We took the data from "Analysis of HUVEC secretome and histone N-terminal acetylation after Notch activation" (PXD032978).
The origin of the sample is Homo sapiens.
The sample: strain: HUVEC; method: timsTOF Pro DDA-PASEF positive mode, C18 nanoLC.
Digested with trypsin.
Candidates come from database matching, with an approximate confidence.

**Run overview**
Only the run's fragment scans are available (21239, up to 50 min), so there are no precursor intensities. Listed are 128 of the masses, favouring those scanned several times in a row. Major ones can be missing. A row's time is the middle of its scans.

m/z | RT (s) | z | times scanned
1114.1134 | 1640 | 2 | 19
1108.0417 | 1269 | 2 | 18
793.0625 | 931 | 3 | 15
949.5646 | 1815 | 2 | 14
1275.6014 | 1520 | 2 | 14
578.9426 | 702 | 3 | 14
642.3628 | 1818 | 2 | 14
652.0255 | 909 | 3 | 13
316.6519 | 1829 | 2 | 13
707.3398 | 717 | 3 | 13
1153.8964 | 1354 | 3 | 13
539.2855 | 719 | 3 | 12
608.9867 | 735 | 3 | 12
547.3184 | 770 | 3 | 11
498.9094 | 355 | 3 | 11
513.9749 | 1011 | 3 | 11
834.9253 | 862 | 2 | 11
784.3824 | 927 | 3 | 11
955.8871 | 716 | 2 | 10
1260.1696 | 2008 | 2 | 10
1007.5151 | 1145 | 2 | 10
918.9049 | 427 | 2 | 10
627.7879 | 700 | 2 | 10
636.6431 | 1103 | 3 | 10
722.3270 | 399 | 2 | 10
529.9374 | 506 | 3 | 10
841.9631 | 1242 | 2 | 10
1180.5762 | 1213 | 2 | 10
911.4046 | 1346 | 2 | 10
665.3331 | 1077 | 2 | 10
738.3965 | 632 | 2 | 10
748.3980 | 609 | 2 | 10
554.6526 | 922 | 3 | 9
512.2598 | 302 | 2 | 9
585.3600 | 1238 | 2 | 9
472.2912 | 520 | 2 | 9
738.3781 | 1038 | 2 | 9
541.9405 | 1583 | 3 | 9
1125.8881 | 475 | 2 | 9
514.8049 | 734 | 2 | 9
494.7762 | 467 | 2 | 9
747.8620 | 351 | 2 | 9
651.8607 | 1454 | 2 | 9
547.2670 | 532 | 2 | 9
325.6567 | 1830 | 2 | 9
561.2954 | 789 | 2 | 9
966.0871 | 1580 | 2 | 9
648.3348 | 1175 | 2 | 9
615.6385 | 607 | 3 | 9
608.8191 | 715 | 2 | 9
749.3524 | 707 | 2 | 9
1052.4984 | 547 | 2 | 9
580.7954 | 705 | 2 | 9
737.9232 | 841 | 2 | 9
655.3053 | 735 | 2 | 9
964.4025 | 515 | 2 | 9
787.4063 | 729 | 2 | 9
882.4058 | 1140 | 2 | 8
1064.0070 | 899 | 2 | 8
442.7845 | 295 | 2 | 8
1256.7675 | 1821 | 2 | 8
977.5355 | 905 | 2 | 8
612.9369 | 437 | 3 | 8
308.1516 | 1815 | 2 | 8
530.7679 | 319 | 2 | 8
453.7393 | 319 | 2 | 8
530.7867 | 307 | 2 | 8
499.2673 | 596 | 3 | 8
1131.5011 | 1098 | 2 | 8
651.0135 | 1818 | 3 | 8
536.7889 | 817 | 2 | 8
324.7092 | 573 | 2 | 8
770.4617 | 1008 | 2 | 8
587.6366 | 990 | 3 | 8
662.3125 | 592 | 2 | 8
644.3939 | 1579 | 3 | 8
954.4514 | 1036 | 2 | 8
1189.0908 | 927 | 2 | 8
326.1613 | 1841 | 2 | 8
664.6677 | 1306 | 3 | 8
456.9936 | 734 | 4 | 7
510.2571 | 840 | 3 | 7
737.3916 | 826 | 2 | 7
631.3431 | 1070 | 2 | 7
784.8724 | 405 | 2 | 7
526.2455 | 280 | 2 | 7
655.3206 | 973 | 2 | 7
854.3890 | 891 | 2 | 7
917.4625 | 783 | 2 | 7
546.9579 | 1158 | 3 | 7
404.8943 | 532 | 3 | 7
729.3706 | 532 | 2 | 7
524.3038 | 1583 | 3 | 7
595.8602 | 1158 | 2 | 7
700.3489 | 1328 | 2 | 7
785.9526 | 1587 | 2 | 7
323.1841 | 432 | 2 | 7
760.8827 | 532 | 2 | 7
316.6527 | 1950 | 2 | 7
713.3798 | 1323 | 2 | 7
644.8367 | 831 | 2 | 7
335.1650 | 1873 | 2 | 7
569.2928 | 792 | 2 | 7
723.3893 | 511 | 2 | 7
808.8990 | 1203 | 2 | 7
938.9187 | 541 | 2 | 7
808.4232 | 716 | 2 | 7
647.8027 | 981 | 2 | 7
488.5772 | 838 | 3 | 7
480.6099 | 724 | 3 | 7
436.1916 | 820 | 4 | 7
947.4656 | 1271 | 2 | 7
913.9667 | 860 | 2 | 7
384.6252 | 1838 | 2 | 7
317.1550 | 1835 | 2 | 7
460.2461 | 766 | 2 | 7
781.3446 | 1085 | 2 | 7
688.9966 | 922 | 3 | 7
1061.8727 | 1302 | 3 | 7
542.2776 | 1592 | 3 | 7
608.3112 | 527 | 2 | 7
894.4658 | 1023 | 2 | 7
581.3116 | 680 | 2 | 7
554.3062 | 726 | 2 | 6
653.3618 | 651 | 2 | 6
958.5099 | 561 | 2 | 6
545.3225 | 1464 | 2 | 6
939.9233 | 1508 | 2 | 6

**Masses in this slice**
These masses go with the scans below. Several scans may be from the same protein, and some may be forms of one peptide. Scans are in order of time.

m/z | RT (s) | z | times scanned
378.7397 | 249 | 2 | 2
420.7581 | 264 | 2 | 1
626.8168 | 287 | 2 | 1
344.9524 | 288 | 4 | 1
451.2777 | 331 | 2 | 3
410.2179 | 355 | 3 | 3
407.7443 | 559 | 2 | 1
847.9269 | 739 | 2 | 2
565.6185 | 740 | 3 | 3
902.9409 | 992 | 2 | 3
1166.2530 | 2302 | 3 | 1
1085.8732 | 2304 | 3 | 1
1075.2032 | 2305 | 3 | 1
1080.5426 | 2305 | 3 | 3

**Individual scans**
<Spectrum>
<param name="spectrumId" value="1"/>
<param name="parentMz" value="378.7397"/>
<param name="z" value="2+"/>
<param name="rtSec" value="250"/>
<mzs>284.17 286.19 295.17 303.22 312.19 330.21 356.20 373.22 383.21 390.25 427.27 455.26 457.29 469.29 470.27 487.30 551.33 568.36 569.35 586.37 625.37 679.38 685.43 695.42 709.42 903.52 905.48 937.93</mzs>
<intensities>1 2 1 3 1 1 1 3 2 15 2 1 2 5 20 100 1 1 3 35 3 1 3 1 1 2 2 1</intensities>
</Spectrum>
Fragment annotation: 303.22 y2 +KR; 390.25 y3 +S; 487.30 y4 +P; 586.37 y5 +V; 685.43 y6 +V; 286.19 y2-NH3; 373.22 y3-NH3; 469.29 y4-H2O; 470.27 y4-NH3; 568.36 y5-H2O; 569.35 y5-NH3
Peptide: AVVPSKR
Estimated confidence: 0.99
From: Heterogeneous nuclear ribonucleoproteins C1/C2 (HNRNPC, P07910) (or a close relative)

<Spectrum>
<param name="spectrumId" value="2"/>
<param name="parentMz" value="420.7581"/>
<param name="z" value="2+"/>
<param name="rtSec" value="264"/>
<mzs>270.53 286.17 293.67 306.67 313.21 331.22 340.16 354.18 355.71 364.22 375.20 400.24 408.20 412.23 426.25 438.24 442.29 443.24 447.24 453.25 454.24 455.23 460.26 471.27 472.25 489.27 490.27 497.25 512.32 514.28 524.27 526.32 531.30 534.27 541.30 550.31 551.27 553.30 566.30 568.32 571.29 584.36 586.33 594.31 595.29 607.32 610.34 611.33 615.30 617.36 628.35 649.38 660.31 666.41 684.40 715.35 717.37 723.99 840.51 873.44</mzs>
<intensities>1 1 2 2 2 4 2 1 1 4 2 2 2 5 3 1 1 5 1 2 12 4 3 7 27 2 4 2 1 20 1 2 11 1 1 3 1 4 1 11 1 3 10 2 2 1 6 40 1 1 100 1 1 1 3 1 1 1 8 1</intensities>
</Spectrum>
Fragment annotation: 331.22 y2 +RR; 460.26 y3 +E; 531.30 y4 +A; 628.35 y5 +P; 364.22 y6++ +V; 666.41 b6; 313.21 y2-H2O; 443.24 y3-NH3; 514.28 y4-NH3; 610.34 y5-H2O; 611.33 y5-NH3; 355.71 y6-NH3++; 649.38 b6-NH3; 840.51 p; 454.24 int(PAER)
Peptide: LVPAERR
Estimated confidence: 0.99
From: Caveolae-associated protein 1 (CAVIN1, Q6NZI2)

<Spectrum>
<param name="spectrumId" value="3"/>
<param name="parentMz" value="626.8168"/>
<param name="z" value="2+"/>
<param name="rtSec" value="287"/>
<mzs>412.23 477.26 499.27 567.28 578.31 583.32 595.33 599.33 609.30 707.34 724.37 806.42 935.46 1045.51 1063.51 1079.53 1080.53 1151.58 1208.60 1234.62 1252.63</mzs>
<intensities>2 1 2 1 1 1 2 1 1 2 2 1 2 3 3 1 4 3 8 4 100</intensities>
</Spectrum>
Fragment annotation: 595.33 y4; 724.37 y5 +E; 412.23 y6++ +V; 1080.53 y8 +QE; 1151.58 y9 +A; 477.26 y3-NH3; 578.31 y4-NH3; 707.34 y5-NH3; 806.42 y6-NH3; 935.46 y7-NH3; 1063.51 y8-NH3; 567.28 y9-H2O++; 1252.63 p
Peptide: TAQEVETYRR
Estimated confidence: 0.99
From: Probable ATP-dependent RNA helicase DDX5 (DDX5, P17844)

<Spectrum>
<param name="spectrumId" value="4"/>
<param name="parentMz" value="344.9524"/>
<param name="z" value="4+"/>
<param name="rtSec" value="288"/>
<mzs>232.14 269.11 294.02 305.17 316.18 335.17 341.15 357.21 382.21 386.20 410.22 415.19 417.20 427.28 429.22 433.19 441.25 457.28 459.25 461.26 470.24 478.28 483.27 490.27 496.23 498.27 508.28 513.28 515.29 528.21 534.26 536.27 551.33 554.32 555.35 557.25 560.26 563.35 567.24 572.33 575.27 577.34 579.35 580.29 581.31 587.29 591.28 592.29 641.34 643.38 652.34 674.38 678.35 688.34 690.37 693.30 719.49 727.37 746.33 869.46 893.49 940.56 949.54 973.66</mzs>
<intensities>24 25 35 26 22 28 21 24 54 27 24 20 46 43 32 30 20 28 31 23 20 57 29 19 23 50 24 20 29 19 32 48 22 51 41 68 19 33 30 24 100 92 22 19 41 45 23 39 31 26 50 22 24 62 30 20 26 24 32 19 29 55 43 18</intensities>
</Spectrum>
Fragment annotation: 232.14 y2 +GR; 554.32 y11++; 357.21 b4; 551.33 b6 +PP
Peptide: IGVSPPAKQLPGGR
Estimated confidence: 0.50
Could also be: another sequence or form (0.50)
From: Serine protease 23 (PRSS23, O95084), if the peptide is right

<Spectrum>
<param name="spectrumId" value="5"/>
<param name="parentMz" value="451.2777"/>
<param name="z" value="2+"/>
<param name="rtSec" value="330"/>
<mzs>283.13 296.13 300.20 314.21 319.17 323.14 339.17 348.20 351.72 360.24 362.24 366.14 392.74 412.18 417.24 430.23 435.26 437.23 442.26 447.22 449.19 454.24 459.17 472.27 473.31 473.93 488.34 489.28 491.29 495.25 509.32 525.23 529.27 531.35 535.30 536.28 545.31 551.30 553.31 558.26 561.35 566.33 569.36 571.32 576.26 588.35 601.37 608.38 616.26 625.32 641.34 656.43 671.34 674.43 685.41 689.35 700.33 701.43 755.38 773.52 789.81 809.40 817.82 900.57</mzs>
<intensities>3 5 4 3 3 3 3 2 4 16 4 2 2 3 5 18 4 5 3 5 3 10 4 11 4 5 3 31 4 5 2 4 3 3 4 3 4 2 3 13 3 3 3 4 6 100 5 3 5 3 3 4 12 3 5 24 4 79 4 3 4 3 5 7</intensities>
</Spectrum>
Fragment annotation: 360.24 y3 +GKR; 489.28 y4 +E; 588.35 y5 +V; 701.43 y6 +I; 314.21 b3 +SLI; 571.32 y5-NH3
Peptide: SLIVEGKR
Estimated confidence: 0.99
From: Protein DEK (DEK, P35659)

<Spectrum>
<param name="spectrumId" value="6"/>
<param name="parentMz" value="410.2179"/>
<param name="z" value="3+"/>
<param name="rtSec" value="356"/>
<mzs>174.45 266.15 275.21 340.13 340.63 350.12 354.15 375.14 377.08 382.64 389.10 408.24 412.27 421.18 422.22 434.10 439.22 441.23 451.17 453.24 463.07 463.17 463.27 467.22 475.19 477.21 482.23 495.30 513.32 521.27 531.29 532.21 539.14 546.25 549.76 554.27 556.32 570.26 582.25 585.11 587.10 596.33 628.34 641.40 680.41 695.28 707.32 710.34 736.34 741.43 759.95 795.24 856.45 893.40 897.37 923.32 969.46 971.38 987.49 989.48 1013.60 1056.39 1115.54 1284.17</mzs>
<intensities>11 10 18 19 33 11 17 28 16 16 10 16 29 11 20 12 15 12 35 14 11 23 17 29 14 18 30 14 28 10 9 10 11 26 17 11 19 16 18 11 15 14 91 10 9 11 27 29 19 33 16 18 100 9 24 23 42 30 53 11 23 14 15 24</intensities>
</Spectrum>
Fragment annotation: 275.21 y2 +KK; 412.27 y3 +H; 513.32 y4 +T; 628.34 y5 +D; 741.43 y6 +I; 856.45 y7 +D; 987.49 y8 +M; 1115.54 y10 +GA; 495.30 y4-H2O; 549.76 y10-NH3++; 375.14 int(GAMD); 475.19 int(MDID); 482.23 int(DTHK)
Peptide: LGAMDIDTHKK
Estimated confidence: 0.99
From: WD repeat-containing protein 43 (WDR43, Q15061)

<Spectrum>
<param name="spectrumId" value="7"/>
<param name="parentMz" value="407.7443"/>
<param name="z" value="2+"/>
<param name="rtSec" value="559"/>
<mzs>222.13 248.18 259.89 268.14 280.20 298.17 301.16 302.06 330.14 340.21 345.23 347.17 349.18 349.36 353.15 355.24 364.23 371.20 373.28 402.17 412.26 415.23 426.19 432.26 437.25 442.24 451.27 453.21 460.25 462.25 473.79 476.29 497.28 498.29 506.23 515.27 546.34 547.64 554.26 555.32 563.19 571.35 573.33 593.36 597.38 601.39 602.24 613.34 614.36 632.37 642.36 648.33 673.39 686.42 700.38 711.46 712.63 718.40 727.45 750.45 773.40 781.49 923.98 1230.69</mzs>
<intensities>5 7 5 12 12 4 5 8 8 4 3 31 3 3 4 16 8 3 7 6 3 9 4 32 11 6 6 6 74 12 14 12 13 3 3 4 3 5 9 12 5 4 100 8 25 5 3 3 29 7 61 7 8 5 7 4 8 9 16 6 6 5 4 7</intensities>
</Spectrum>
Fragment annotation: 460.25 y4; 573.33 y5 +L; 686.42 y6 +L; 355.24 b3 +QLL; 412.26 b4 +G; 442.24 y4-H2O
Peptide: QLLGQQK
Estimated confidence: 0.90
From: 5-phosphohydroxy-L-lysine phospho-lyase (PHYKPL, Q8IUZ5)

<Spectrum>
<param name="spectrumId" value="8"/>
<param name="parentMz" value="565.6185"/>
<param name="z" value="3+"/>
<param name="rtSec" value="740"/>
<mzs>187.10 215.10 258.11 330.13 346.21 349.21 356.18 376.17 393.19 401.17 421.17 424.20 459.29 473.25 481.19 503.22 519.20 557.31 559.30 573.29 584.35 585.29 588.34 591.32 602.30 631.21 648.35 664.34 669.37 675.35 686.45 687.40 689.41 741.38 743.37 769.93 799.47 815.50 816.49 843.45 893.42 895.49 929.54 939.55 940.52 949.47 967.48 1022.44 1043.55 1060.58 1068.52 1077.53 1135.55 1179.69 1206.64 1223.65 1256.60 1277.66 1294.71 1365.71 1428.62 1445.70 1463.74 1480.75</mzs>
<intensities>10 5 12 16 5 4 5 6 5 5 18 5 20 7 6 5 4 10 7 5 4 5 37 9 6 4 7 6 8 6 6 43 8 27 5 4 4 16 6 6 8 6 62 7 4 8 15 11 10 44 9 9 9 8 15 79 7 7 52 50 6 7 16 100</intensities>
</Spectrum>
Fragment annotation: 346.21 y3 +QAK; 459.29 y4 +L; 588.34 y5 +E; 687.40 y6 +V; 815.50 y7 +K; 929.54 y8 +N; 1060.58 y9 +M; 1223.65 y10 +Y; 1365.71 y12 +AA; 1480.75 y13 +D; 215.10 b2 +DV; 330.13 b3 +D; 401.17 b4 +A; 1043.55 y9-NH3; 1277.66 y11-NH3; 1463.74 y13-NH3; 187.10 a2; 421.17 int(DAAY)
Peptide: DVDAAYMNKVELQAK
Estimated confidence: 0.99
From: Keratin, type II cytoskeletal 6A (KRT6A, P02538) (or a close relative)

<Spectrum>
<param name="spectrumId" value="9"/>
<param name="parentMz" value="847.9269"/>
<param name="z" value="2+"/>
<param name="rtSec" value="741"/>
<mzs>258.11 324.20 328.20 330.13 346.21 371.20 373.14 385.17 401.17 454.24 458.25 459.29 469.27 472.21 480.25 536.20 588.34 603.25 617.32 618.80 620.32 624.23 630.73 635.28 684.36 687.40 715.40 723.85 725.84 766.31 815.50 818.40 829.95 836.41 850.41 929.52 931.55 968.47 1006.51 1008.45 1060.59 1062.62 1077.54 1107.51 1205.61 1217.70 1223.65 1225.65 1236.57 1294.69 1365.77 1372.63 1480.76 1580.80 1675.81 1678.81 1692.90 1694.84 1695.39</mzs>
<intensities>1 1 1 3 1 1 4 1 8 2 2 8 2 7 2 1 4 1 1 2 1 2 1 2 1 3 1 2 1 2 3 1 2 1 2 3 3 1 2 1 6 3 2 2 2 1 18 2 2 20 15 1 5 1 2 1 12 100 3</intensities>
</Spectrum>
The same neutral mass as scan 8, at another charge and at about the same time. The peaks in common include scan 8's y4, y5, y6, y7, y8, y9, y10 and y13.
Fragment annotation: 346.21 y3 +QAK; 459.29 y4 +L; 588.34 y5 +E; 687.40 y6 +V; 815.50 y7 +K; 929.52 y8 +N; 1060.59 y9 +M; 1223.65 y10 +Y; 1294.69 y11 +A; 1480.76 y13 +DA; 330.13 b3 +DVD; 401.17 b4 +A; 472.21 b5 +A; 635.28 b6 +Y; 766.31 b7 +M; 1008.45 b9 +NK; 1107.51 b10 +V; 1236.57 b11 +E; 328.20 y3-H2O; 1205.61 y10-H2O; 1694.84 p; 258.11 int(DAA); 371.20 int(ELQ)
Peptide: DVDAAYMNKVELQAK
Estimated confidence: 0.99
From: Keratin, type II cytoskeletal 6A (KRT6A, P02538) (or a close relative)

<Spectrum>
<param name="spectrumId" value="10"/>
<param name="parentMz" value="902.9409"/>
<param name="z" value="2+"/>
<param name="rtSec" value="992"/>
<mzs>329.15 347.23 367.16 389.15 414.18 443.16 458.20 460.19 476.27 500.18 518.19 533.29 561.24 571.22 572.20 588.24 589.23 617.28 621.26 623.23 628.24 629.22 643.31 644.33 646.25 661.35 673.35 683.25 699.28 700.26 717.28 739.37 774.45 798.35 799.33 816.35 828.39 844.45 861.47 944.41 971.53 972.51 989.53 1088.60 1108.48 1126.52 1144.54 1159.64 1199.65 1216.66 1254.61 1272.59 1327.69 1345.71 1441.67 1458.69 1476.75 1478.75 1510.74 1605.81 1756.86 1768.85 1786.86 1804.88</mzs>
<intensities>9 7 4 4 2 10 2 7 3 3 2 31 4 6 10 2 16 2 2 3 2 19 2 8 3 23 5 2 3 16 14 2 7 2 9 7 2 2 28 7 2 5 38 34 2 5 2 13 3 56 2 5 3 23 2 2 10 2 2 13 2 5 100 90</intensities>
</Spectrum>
Fragment annotation: 347.23 y3 +LSK; 476.27 y4 +E; 533.29 y5 +G; 661.35 y6 +Q; 774.45 y7 +I; 861.47 y8 +S; 989.53 y9 +Q; 1088.60 y10 +V; 1159.64 y11 +A; 1216.66 y12 +G; 1345.71 y13 +E; 673.35 y13++; 1476.75 y14 +M; 1605.81 y15 +E; 329.15 b3 +QAE; 460.19 b4 +M; 589.23 b5 +E; 646.25 b6 +G; 717.28 b7 +A; 816.35 b8 +V; 944.41 b9 +Q; 1144.54 b11 +SI; 1272.59 b12 +Q; 644.33 y6-NH3; 844.45 y8-NH3; 971.53 y9-H2O; 972.51 y9-NH3; 1327.69 y13-H2O; 443.16 b4-NH3; 571.22 b5-H2O; 572.20 b5-NH3; 628.24 b6-H2O; 629.22 b6-NH3; 699.28 b7-H2O; 700.26 b7-NH3; 798.35 b8-H2O; 799.33 b8-NH3; 1126.52 b11-H2O; 561.24 a5; 1804.88 p; 389.15 int(MEGA)
Peptide: QAEMEGAVQSIQGELSK
Estimated confidence: 0.99
From: Caveolae-associated protein 1 (CAVIN1, Q6NZI2)

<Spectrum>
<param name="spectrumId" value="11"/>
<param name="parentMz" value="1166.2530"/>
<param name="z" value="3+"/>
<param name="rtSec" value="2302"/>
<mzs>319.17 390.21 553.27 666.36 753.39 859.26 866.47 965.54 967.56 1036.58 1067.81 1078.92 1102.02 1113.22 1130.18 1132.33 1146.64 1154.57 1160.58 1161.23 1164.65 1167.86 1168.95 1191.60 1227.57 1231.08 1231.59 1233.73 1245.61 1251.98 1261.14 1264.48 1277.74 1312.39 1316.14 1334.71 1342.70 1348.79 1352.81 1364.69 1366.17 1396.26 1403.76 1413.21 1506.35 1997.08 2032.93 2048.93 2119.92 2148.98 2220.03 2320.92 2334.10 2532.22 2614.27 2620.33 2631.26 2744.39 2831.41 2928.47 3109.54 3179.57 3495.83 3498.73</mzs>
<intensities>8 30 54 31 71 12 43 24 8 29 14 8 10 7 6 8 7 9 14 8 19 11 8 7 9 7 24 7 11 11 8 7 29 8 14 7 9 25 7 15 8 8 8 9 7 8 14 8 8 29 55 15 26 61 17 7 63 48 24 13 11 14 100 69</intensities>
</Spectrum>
Fragment annotation: 319.17 y3 +SGR; 390.21 y4 +A; 553.27 y5 +Y; 666.36 y6 +L; 753.39 y7 +S; 866.47 y8 +L; 965.54 y9 +V; 1036.58 y10 +A; 1164.65 y11 +Q; 1277.74 y12 +I; 2148.98 b18; 2220.03 b19 +A; 1231.08 b21++ +IQ; 2532.22 b22 +A; 2631.26 b23 +V; 1316.14 b23++; 2744.39 b24 +L; 2831.41 b25 +S; 1146.64 y11-H2O; 1102.02 b19-NH3++; 2614.27 b23-NH3; 1160.58 p-NH3+++
Peptide: EKMTQIM(+15.99)FEAFNTPAMYVAIQAVLSLYASGR
Estimated confidence: 0.45
Could also be: EKMTQIMFEAFNTPAM(+15.99)YVAIQAVLSLYASGR (0.20); EKM(+15.99)TQIMFEAFNTPAMYVAIQAVLSLYASGR (0.20)
Too few site-determining ions to place the modification firmly.
From: Beta-actin-like protein 2 (ACTBL2, Q562R1)

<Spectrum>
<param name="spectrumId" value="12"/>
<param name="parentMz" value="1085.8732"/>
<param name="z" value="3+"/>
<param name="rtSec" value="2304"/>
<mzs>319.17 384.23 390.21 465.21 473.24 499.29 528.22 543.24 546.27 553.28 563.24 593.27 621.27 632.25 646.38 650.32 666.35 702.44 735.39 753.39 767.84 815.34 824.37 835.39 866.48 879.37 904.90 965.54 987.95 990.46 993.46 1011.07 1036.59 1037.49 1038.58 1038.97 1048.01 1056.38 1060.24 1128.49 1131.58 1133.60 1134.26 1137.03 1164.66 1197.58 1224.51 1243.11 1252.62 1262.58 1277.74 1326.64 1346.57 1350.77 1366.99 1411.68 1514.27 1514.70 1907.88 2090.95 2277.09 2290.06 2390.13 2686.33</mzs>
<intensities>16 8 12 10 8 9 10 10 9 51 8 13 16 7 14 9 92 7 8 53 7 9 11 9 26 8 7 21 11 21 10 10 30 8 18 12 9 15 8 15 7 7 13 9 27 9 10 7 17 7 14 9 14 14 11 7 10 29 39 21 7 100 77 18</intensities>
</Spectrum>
Fragment annotation: 319.17 y3 +SGR; 390.21 y4 +A; 553.28 y5 +Y; 666.35 y6 +L; 753.39 y7 +S; 866.48 y8 +L; 965.54 y9 +V; 1036.59 y10 +A; 1164.66 y11 +Q; 1277.74 y12 +I; 621.27 b5; 1907.88 b16; 2390.13 b21; 735.39 y7-H2O; 879.37 b7-H2O; 2686.33 b24-NH3; 384.23 int(AIQA)
Peptide: MTQIM(+15.99)FEAFNTPAM(+15.99)YVAIQAVLSLYASGR
Estimated confidence: 0.60
Could also be: M(+15.99)TQIMFEAFNTPAM(+15.99)YVAIQAVLSLYASGR (0.10); M(+15.99)TQIM(+15.99)FEAFNTPAMYVAIQAVLSLYASGR (0.10)
Too few site-determining ions to place the modification firmly.
From: Beta-actin-like protein 2 (ACTBL2, Q562R1)

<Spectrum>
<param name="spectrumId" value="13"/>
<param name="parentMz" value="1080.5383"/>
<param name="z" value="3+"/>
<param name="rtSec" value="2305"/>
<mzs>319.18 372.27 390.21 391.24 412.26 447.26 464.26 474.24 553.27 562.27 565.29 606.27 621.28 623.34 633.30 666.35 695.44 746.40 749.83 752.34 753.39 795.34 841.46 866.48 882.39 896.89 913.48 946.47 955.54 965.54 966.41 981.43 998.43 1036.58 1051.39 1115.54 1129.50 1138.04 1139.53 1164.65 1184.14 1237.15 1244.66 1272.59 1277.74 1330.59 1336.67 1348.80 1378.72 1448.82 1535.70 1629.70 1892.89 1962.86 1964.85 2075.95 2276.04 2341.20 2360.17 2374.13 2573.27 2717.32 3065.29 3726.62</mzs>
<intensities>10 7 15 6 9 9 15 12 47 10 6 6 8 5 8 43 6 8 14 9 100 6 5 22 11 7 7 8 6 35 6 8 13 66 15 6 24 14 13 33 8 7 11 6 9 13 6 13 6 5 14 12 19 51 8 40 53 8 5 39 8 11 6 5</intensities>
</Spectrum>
Fragment annotation: 390.21 y4; 553.27 y5 +Y; 666.35 y6 +L; 753.39 y7 +S; 866.48 y8 +L; 965.54 y9 +V; 1036.58 y10 +A; 1164.65 y11 +Q; 1277.74 y12 +I; 474.24 b4; 621.28 b5 +M(+15.99); 1330.59 b11; 1629.70 b14 +PAM; 1962.86 b17 +YVA; 2075.95 b18 +I; 2374.13 b21 +QAV; 412.26 int(VAIQ); 447.26 int(YVAI); 562.27 int(PAMYV); 633.30 int(PAMYVA)
Peptide: MTQIM(+15.99)FEAFNTPAMYVAIQAVLSLYASGR
Estimated confidence: 0.85
Could also be: another sequence or form (0.15)
From: Beta-actin-like protein 2 (ACTBL2, Q562R1)

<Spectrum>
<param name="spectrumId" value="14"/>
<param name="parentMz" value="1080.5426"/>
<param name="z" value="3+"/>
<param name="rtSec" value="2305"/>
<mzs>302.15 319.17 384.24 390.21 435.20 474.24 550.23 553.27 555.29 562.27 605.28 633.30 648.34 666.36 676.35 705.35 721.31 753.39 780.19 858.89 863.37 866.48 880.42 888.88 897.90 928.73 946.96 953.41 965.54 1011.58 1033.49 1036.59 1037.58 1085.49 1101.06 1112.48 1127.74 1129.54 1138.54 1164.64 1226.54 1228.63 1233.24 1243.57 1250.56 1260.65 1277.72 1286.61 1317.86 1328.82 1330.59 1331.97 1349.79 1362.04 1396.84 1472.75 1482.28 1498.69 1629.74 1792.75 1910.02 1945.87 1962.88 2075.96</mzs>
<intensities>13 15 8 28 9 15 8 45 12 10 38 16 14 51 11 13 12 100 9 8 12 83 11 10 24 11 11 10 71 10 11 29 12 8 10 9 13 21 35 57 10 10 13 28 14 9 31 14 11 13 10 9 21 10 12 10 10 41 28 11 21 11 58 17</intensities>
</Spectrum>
The same precursor as scan 13 and at about the same time. The peaks in common include that scan's y5, y6, y7, y8, y9, y10, y11 and y12.
Fragment annotation: 319.17 y3 +SGR; 390.21 y4 +A; 553.27 y5 +Y; 666.36 y6 +L; 753.39 y7 +S; 866.48 y8 +L; 965.54 y9 +V; 1036.59 y10 +A; 1164.64 y11 +Q; 1277.72 y12 +I; 1910.02 y18; 474.24 b4; 1330.59 b11; 1498.69 b13 +PA; 1629.74 b14 +M; 1792.75 b15 +Y; 1962.88 b17 +VA; 2075.96 b18 +I; 302.15 y3-NH3; 648.34 y6-H2O; 1945.87 b17-NH3
Peptide: MTQIM(+15.99)FEAFNTPAMYVAIQAVLSLYASGR
Estimated confidence: 0.85
Could also be: MTQIMFEAFNTPAM(+15.99)YVAIQAVLSLYASGR (0.10)
Too few site-determining ions to place the modification firmly.
From: Beta-actin-like protein 2 (ACTBL2, Q562R1)

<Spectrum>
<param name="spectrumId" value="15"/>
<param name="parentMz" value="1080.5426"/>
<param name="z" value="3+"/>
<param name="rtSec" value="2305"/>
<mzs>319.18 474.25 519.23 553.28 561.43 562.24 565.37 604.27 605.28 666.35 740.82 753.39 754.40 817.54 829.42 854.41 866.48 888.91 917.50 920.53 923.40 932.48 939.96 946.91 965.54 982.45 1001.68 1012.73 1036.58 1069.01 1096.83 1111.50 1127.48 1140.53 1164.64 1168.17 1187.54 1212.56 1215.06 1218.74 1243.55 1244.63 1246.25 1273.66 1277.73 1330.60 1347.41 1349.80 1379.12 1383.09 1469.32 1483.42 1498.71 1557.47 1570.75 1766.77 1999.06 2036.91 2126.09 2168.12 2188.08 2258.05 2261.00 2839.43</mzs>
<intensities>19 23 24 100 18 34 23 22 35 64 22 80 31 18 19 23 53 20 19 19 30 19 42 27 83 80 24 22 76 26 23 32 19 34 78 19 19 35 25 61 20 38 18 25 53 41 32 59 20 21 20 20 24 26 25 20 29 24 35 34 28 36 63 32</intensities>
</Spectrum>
Same precursor as scan 14 and at about the same time. A modification may sit on another residue here, which would move the fragments between the two sites. Shared peaks include scan 14's y5, y6, y7, y8, y9, y10, y11 and y12.
Fragment annotation: 319.18 y3 +SGR; 553.28 y5 +YA; 666.35 y6 +L; 753.39 y7 +S; 866.48 y8 +L; 965.54 y9 +V; 1036.58 y10 +A; 1164.64 y11 +Q; 1277.73 y12 +I; 1244.63 y23++; 605.28 b5; 2258.05 b20-NH3
Peptide: MTQIMFEAFNTPAM(+15.99)YVAIQAVLSLYASGR
Estimated confidence: 0.75
Could also be: MTQIM(+15.99)FEAFNTPAMYVAIQAVLSLYASGR (0.15); another sequence or form (0.10)
Too few site-determining ions to place the modification firmly.
From: Beta-actin-like protein 2 (ACTBL2, Q562R1)

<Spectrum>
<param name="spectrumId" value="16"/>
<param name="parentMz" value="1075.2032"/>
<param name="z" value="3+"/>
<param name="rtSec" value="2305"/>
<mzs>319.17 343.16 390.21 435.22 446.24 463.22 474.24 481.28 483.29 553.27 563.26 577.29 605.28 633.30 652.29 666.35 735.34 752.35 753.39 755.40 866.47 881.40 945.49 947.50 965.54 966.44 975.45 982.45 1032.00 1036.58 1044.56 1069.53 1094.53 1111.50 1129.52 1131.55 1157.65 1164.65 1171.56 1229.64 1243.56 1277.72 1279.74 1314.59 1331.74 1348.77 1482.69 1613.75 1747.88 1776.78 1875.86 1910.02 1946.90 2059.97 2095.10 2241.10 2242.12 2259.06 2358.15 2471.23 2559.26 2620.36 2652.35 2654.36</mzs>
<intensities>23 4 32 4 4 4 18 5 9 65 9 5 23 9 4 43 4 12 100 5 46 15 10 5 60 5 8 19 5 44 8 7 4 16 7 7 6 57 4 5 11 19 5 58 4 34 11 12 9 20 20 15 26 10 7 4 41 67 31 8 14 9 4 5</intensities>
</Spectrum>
Relative to scan 13, the neutral mass is about 16.01 Da lighter. Shared peaks include scan 13's y5, y6, y7, y8, y9, y10, y11 and y12. Moved by the same mass: that scan's b5 to 605.28, b11 to 1314.59, b18 to 2059.97, b21 to 2358.15.
Fragment annotation: 319.17 y3 +SGR; 390.21 y4 +A; 553.27 y5 +Y; 666.35 y6 +L; 753.39 y7 +S; 866.47 y8 +L; 965.54 y9 +V; 1036.58 y10 +A; 1164.65 y11 +Q; 1277.72 y12 +I; 1348.77 y13 +A; 1910.02 y18; 474.24 b4; 605.28 b5 +M; 752.35 b6 +F; 881.40 b7 +E; 1314.59 b11; 1482.69 b13 +PA; 1776.78 b15 +MY; 1875.86 b16 +V; 1946.90 b17 +A; 2059.97 b18 +I; 2259.06 b20 +QA; 2358.15 b21 +V; 2471.23 b22 +L; 1331.74 y13-NH3; 446.24 a4; 1069.53 p-NH3+++; 435.22 int(SLYA); 633.30 int(PAMYVA)
Peptide: MTQIMFEAFNTPAMYVAIQAVLSLYASGR
Estimated confidence: 0.99
From: Beta-actin-like protein 2 (ACTBL2, Q562R1)

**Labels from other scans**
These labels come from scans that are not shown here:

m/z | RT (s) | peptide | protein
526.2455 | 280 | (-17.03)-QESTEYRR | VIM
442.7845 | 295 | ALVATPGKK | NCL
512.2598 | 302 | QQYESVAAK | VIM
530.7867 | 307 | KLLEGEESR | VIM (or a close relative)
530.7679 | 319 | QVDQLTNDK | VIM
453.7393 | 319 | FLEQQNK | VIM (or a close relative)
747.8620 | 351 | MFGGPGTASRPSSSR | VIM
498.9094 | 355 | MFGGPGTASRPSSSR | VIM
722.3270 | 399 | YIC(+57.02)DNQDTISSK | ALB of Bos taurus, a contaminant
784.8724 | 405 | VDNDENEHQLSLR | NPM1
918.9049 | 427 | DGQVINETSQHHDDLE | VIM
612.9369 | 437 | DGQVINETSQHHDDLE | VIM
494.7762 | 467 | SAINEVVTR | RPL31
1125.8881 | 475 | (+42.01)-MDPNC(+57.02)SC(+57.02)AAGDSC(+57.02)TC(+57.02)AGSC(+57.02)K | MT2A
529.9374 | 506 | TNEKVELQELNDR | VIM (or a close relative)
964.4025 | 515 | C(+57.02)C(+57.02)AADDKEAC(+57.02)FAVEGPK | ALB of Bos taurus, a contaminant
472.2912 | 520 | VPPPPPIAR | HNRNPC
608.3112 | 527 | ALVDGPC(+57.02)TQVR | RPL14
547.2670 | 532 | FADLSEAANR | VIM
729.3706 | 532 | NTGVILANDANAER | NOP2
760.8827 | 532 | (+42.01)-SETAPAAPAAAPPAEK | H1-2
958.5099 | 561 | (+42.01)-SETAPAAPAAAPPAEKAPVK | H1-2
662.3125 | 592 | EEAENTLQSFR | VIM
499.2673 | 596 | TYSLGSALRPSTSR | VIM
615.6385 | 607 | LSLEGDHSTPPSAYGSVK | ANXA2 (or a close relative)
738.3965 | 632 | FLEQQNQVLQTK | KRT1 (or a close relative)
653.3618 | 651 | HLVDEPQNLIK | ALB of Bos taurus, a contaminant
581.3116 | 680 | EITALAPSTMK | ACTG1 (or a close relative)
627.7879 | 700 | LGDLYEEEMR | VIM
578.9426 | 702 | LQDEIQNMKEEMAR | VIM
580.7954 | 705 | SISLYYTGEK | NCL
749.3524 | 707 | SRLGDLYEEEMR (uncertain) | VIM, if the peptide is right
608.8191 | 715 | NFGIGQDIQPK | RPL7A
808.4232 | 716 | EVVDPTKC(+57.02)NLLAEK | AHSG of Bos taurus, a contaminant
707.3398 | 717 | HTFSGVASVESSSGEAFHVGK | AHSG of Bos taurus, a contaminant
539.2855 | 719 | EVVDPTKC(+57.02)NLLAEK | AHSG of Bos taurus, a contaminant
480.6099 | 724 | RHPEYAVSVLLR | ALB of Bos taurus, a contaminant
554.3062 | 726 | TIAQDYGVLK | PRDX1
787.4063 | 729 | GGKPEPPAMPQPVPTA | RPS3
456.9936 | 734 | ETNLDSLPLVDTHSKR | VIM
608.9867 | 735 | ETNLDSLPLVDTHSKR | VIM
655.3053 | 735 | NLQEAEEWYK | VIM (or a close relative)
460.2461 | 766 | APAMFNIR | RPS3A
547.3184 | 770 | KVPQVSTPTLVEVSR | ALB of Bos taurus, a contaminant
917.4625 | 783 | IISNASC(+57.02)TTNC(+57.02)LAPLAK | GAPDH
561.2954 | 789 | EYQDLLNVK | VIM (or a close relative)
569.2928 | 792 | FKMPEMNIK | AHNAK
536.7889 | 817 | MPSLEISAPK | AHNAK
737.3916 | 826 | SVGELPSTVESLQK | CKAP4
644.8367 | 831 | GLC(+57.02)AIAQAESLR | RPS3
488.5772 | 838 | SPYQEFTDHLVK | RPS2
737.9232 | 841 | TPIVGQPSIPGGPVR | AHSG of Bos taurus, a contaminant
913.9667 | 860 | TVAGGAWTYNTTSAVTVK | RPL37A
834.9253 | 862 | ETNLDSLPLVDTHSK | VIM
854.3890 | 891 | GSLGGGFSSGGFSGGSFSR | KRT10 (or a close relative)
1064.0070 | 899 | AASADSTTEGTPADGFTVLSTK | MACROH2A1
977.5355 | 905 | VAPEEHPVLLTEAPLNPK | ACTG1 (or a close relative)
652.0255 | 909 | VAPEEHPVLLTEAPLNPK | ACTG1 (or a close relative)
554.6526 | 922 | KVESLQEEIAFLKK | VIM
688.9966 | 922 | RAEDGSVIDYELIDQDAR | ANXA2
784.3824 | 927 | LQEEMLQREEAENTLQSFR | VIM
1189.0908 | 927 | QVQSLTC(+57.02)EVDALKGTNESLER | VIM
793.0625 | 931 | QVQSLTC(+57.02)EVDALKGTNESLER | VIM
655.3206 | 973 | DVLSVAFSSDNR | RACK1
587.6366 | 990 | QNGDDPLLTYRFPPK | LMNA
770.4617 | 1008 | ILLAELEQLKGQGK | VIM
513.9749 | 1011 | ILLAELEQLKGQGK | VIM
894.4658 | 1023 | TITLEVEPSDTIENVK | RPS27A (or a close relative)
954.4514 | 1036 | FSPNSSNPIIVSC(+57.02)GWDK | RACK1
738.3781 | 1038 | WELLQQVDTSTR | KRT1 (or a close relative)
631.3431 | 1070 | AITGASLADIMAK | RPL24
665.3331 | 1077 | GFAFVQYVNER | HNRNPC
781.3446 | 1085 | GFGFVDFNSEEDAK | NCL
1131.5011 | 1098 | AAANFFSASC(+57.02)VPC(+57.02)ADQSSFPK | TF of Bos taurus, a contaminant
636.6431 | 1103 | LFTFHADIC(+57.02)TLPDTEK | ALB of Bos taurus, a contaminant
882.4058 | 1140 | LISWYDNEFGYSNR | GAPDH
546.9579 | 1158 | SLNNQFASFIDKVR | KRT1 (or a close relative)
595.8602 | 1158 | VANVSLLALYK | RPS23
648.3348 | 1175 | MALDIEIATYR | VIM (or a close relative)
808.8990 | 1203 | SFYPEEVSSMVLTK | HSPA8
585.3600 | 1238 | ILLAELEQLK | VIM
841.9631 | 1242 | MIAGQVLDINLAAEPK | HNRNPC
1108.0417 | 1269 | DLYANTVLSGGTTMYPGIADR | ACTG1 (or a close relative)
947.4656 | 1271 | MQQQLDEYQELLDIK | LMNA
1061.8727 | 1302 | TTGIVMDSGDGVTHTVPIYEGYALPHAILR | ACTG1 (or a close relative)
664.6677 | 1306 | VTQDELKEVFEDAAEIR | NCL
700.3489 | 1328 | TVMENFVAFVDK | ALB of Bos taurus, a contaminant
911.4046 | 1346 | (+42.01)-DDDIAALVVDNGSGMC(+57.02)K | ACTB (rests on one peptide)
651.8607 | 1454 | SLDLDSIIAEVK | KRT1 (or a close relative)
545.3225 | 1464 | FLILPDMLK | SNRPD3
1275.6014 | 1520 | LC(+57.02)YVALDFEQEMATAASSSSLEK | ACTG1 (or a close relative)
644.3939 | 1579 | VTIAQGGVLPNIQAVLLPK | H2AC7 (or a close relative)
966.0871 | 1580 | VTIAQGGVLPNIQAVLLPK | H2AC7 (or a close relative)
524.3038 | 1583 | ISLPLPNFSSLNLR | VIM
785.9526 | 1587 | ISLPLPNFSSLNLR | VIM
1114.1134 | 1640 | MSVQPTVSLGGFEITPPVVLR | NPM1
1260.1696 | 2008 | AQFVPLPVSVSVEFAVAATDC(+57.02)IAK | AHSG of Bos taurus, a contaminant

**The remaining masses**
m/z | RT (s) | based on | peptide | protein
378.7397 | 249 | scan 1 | AVVPSKR | HNRNPC (or a close relative)
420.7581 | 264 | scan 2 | LVPAERR | CAVIN1
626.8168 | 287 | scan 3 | TAQEVETYRR | DDX5
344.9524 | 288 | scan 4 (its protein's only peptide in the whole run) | IGVSPPAKQLPGGR (only a guess) | PRSS23, if the peptide is right (rests on one peptide)
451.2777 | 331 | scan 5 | SLIVEGKR | DEK
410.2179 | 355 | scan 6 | LGAMDIDTHKK | WDR43
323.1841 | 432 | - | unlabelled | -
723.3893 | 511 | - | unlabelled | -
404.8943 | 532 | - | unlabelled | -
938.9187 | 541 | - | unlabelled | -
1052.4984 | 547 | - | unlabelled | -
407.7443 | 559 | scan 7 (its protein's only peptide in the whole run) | QLLGQQK | PHYKPL (rests on one peptide)
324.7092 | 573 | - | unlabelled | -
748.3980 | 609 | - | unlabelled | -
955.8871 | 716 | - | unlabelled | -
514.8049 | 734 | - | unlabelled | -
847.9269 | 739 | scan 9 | DVDAAYMNKVELQAK | KRT6A (or a close relative)
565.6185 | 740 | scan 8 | DVDAAYMNKVELQAK | KRT6A (or a close relative)
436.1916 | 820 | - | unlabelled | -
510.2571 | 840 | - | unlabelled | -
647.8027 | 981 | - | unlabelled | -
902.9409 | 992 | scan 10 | QAEMEGAVQSIQGELSK | CAVIN1
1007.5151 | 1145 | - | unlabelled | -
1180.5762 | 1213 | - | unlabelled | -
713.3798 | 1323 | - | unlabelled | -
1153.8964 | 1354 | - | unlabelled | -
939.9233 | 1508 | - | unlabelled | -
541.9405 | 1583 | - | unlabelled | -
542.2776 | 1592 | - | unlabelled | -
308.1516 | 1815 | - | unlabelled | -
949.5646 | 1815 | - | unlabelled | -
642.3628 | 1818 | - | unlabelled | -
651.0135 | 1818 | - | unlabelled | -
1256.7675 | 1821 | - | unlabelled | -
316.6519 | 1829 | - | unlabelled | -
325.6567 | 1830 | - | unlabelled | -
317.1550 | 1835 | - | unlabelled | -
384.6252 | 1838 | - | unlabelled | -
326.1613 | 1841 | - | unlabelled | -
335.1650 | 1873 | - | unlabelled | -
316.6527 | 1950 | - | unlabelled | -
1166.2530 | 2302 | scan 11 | EKMTQIM(+15.99)FEAFNTPAMYVAIQAVLSLYASGR (site uncertain) | ACTBL2
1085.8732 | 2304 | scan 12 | MTQIM(+15.99)FEAFNTPAM(+15.99)YVAIQAVLSLYASGR (site uncertain) | ACTBL2
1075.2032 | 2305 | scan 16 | MTQIMFEAFNTPAMYVAIQAVLSLYASGR | ACTBL2
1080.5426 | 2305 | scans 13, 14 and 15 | MTQIM(+15.99)FEAFNTPAMYVAIQAVLSLYASGR | ACTBL2

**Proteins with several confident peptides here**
- Scans 2 and 10: 2 peptides of Caveolae-associated protein 1 (CAVIN1, Q6NZI2). These scans cover residues 79-95 and 281-287 of its 390 residues.
- Scans 11, 12, 13, 14, 15 and 16: 2 peptides of Beta-actin-like protein 2 (ACTBL2, Q562R1). These scans cover residues 118-148 of its 376 residues.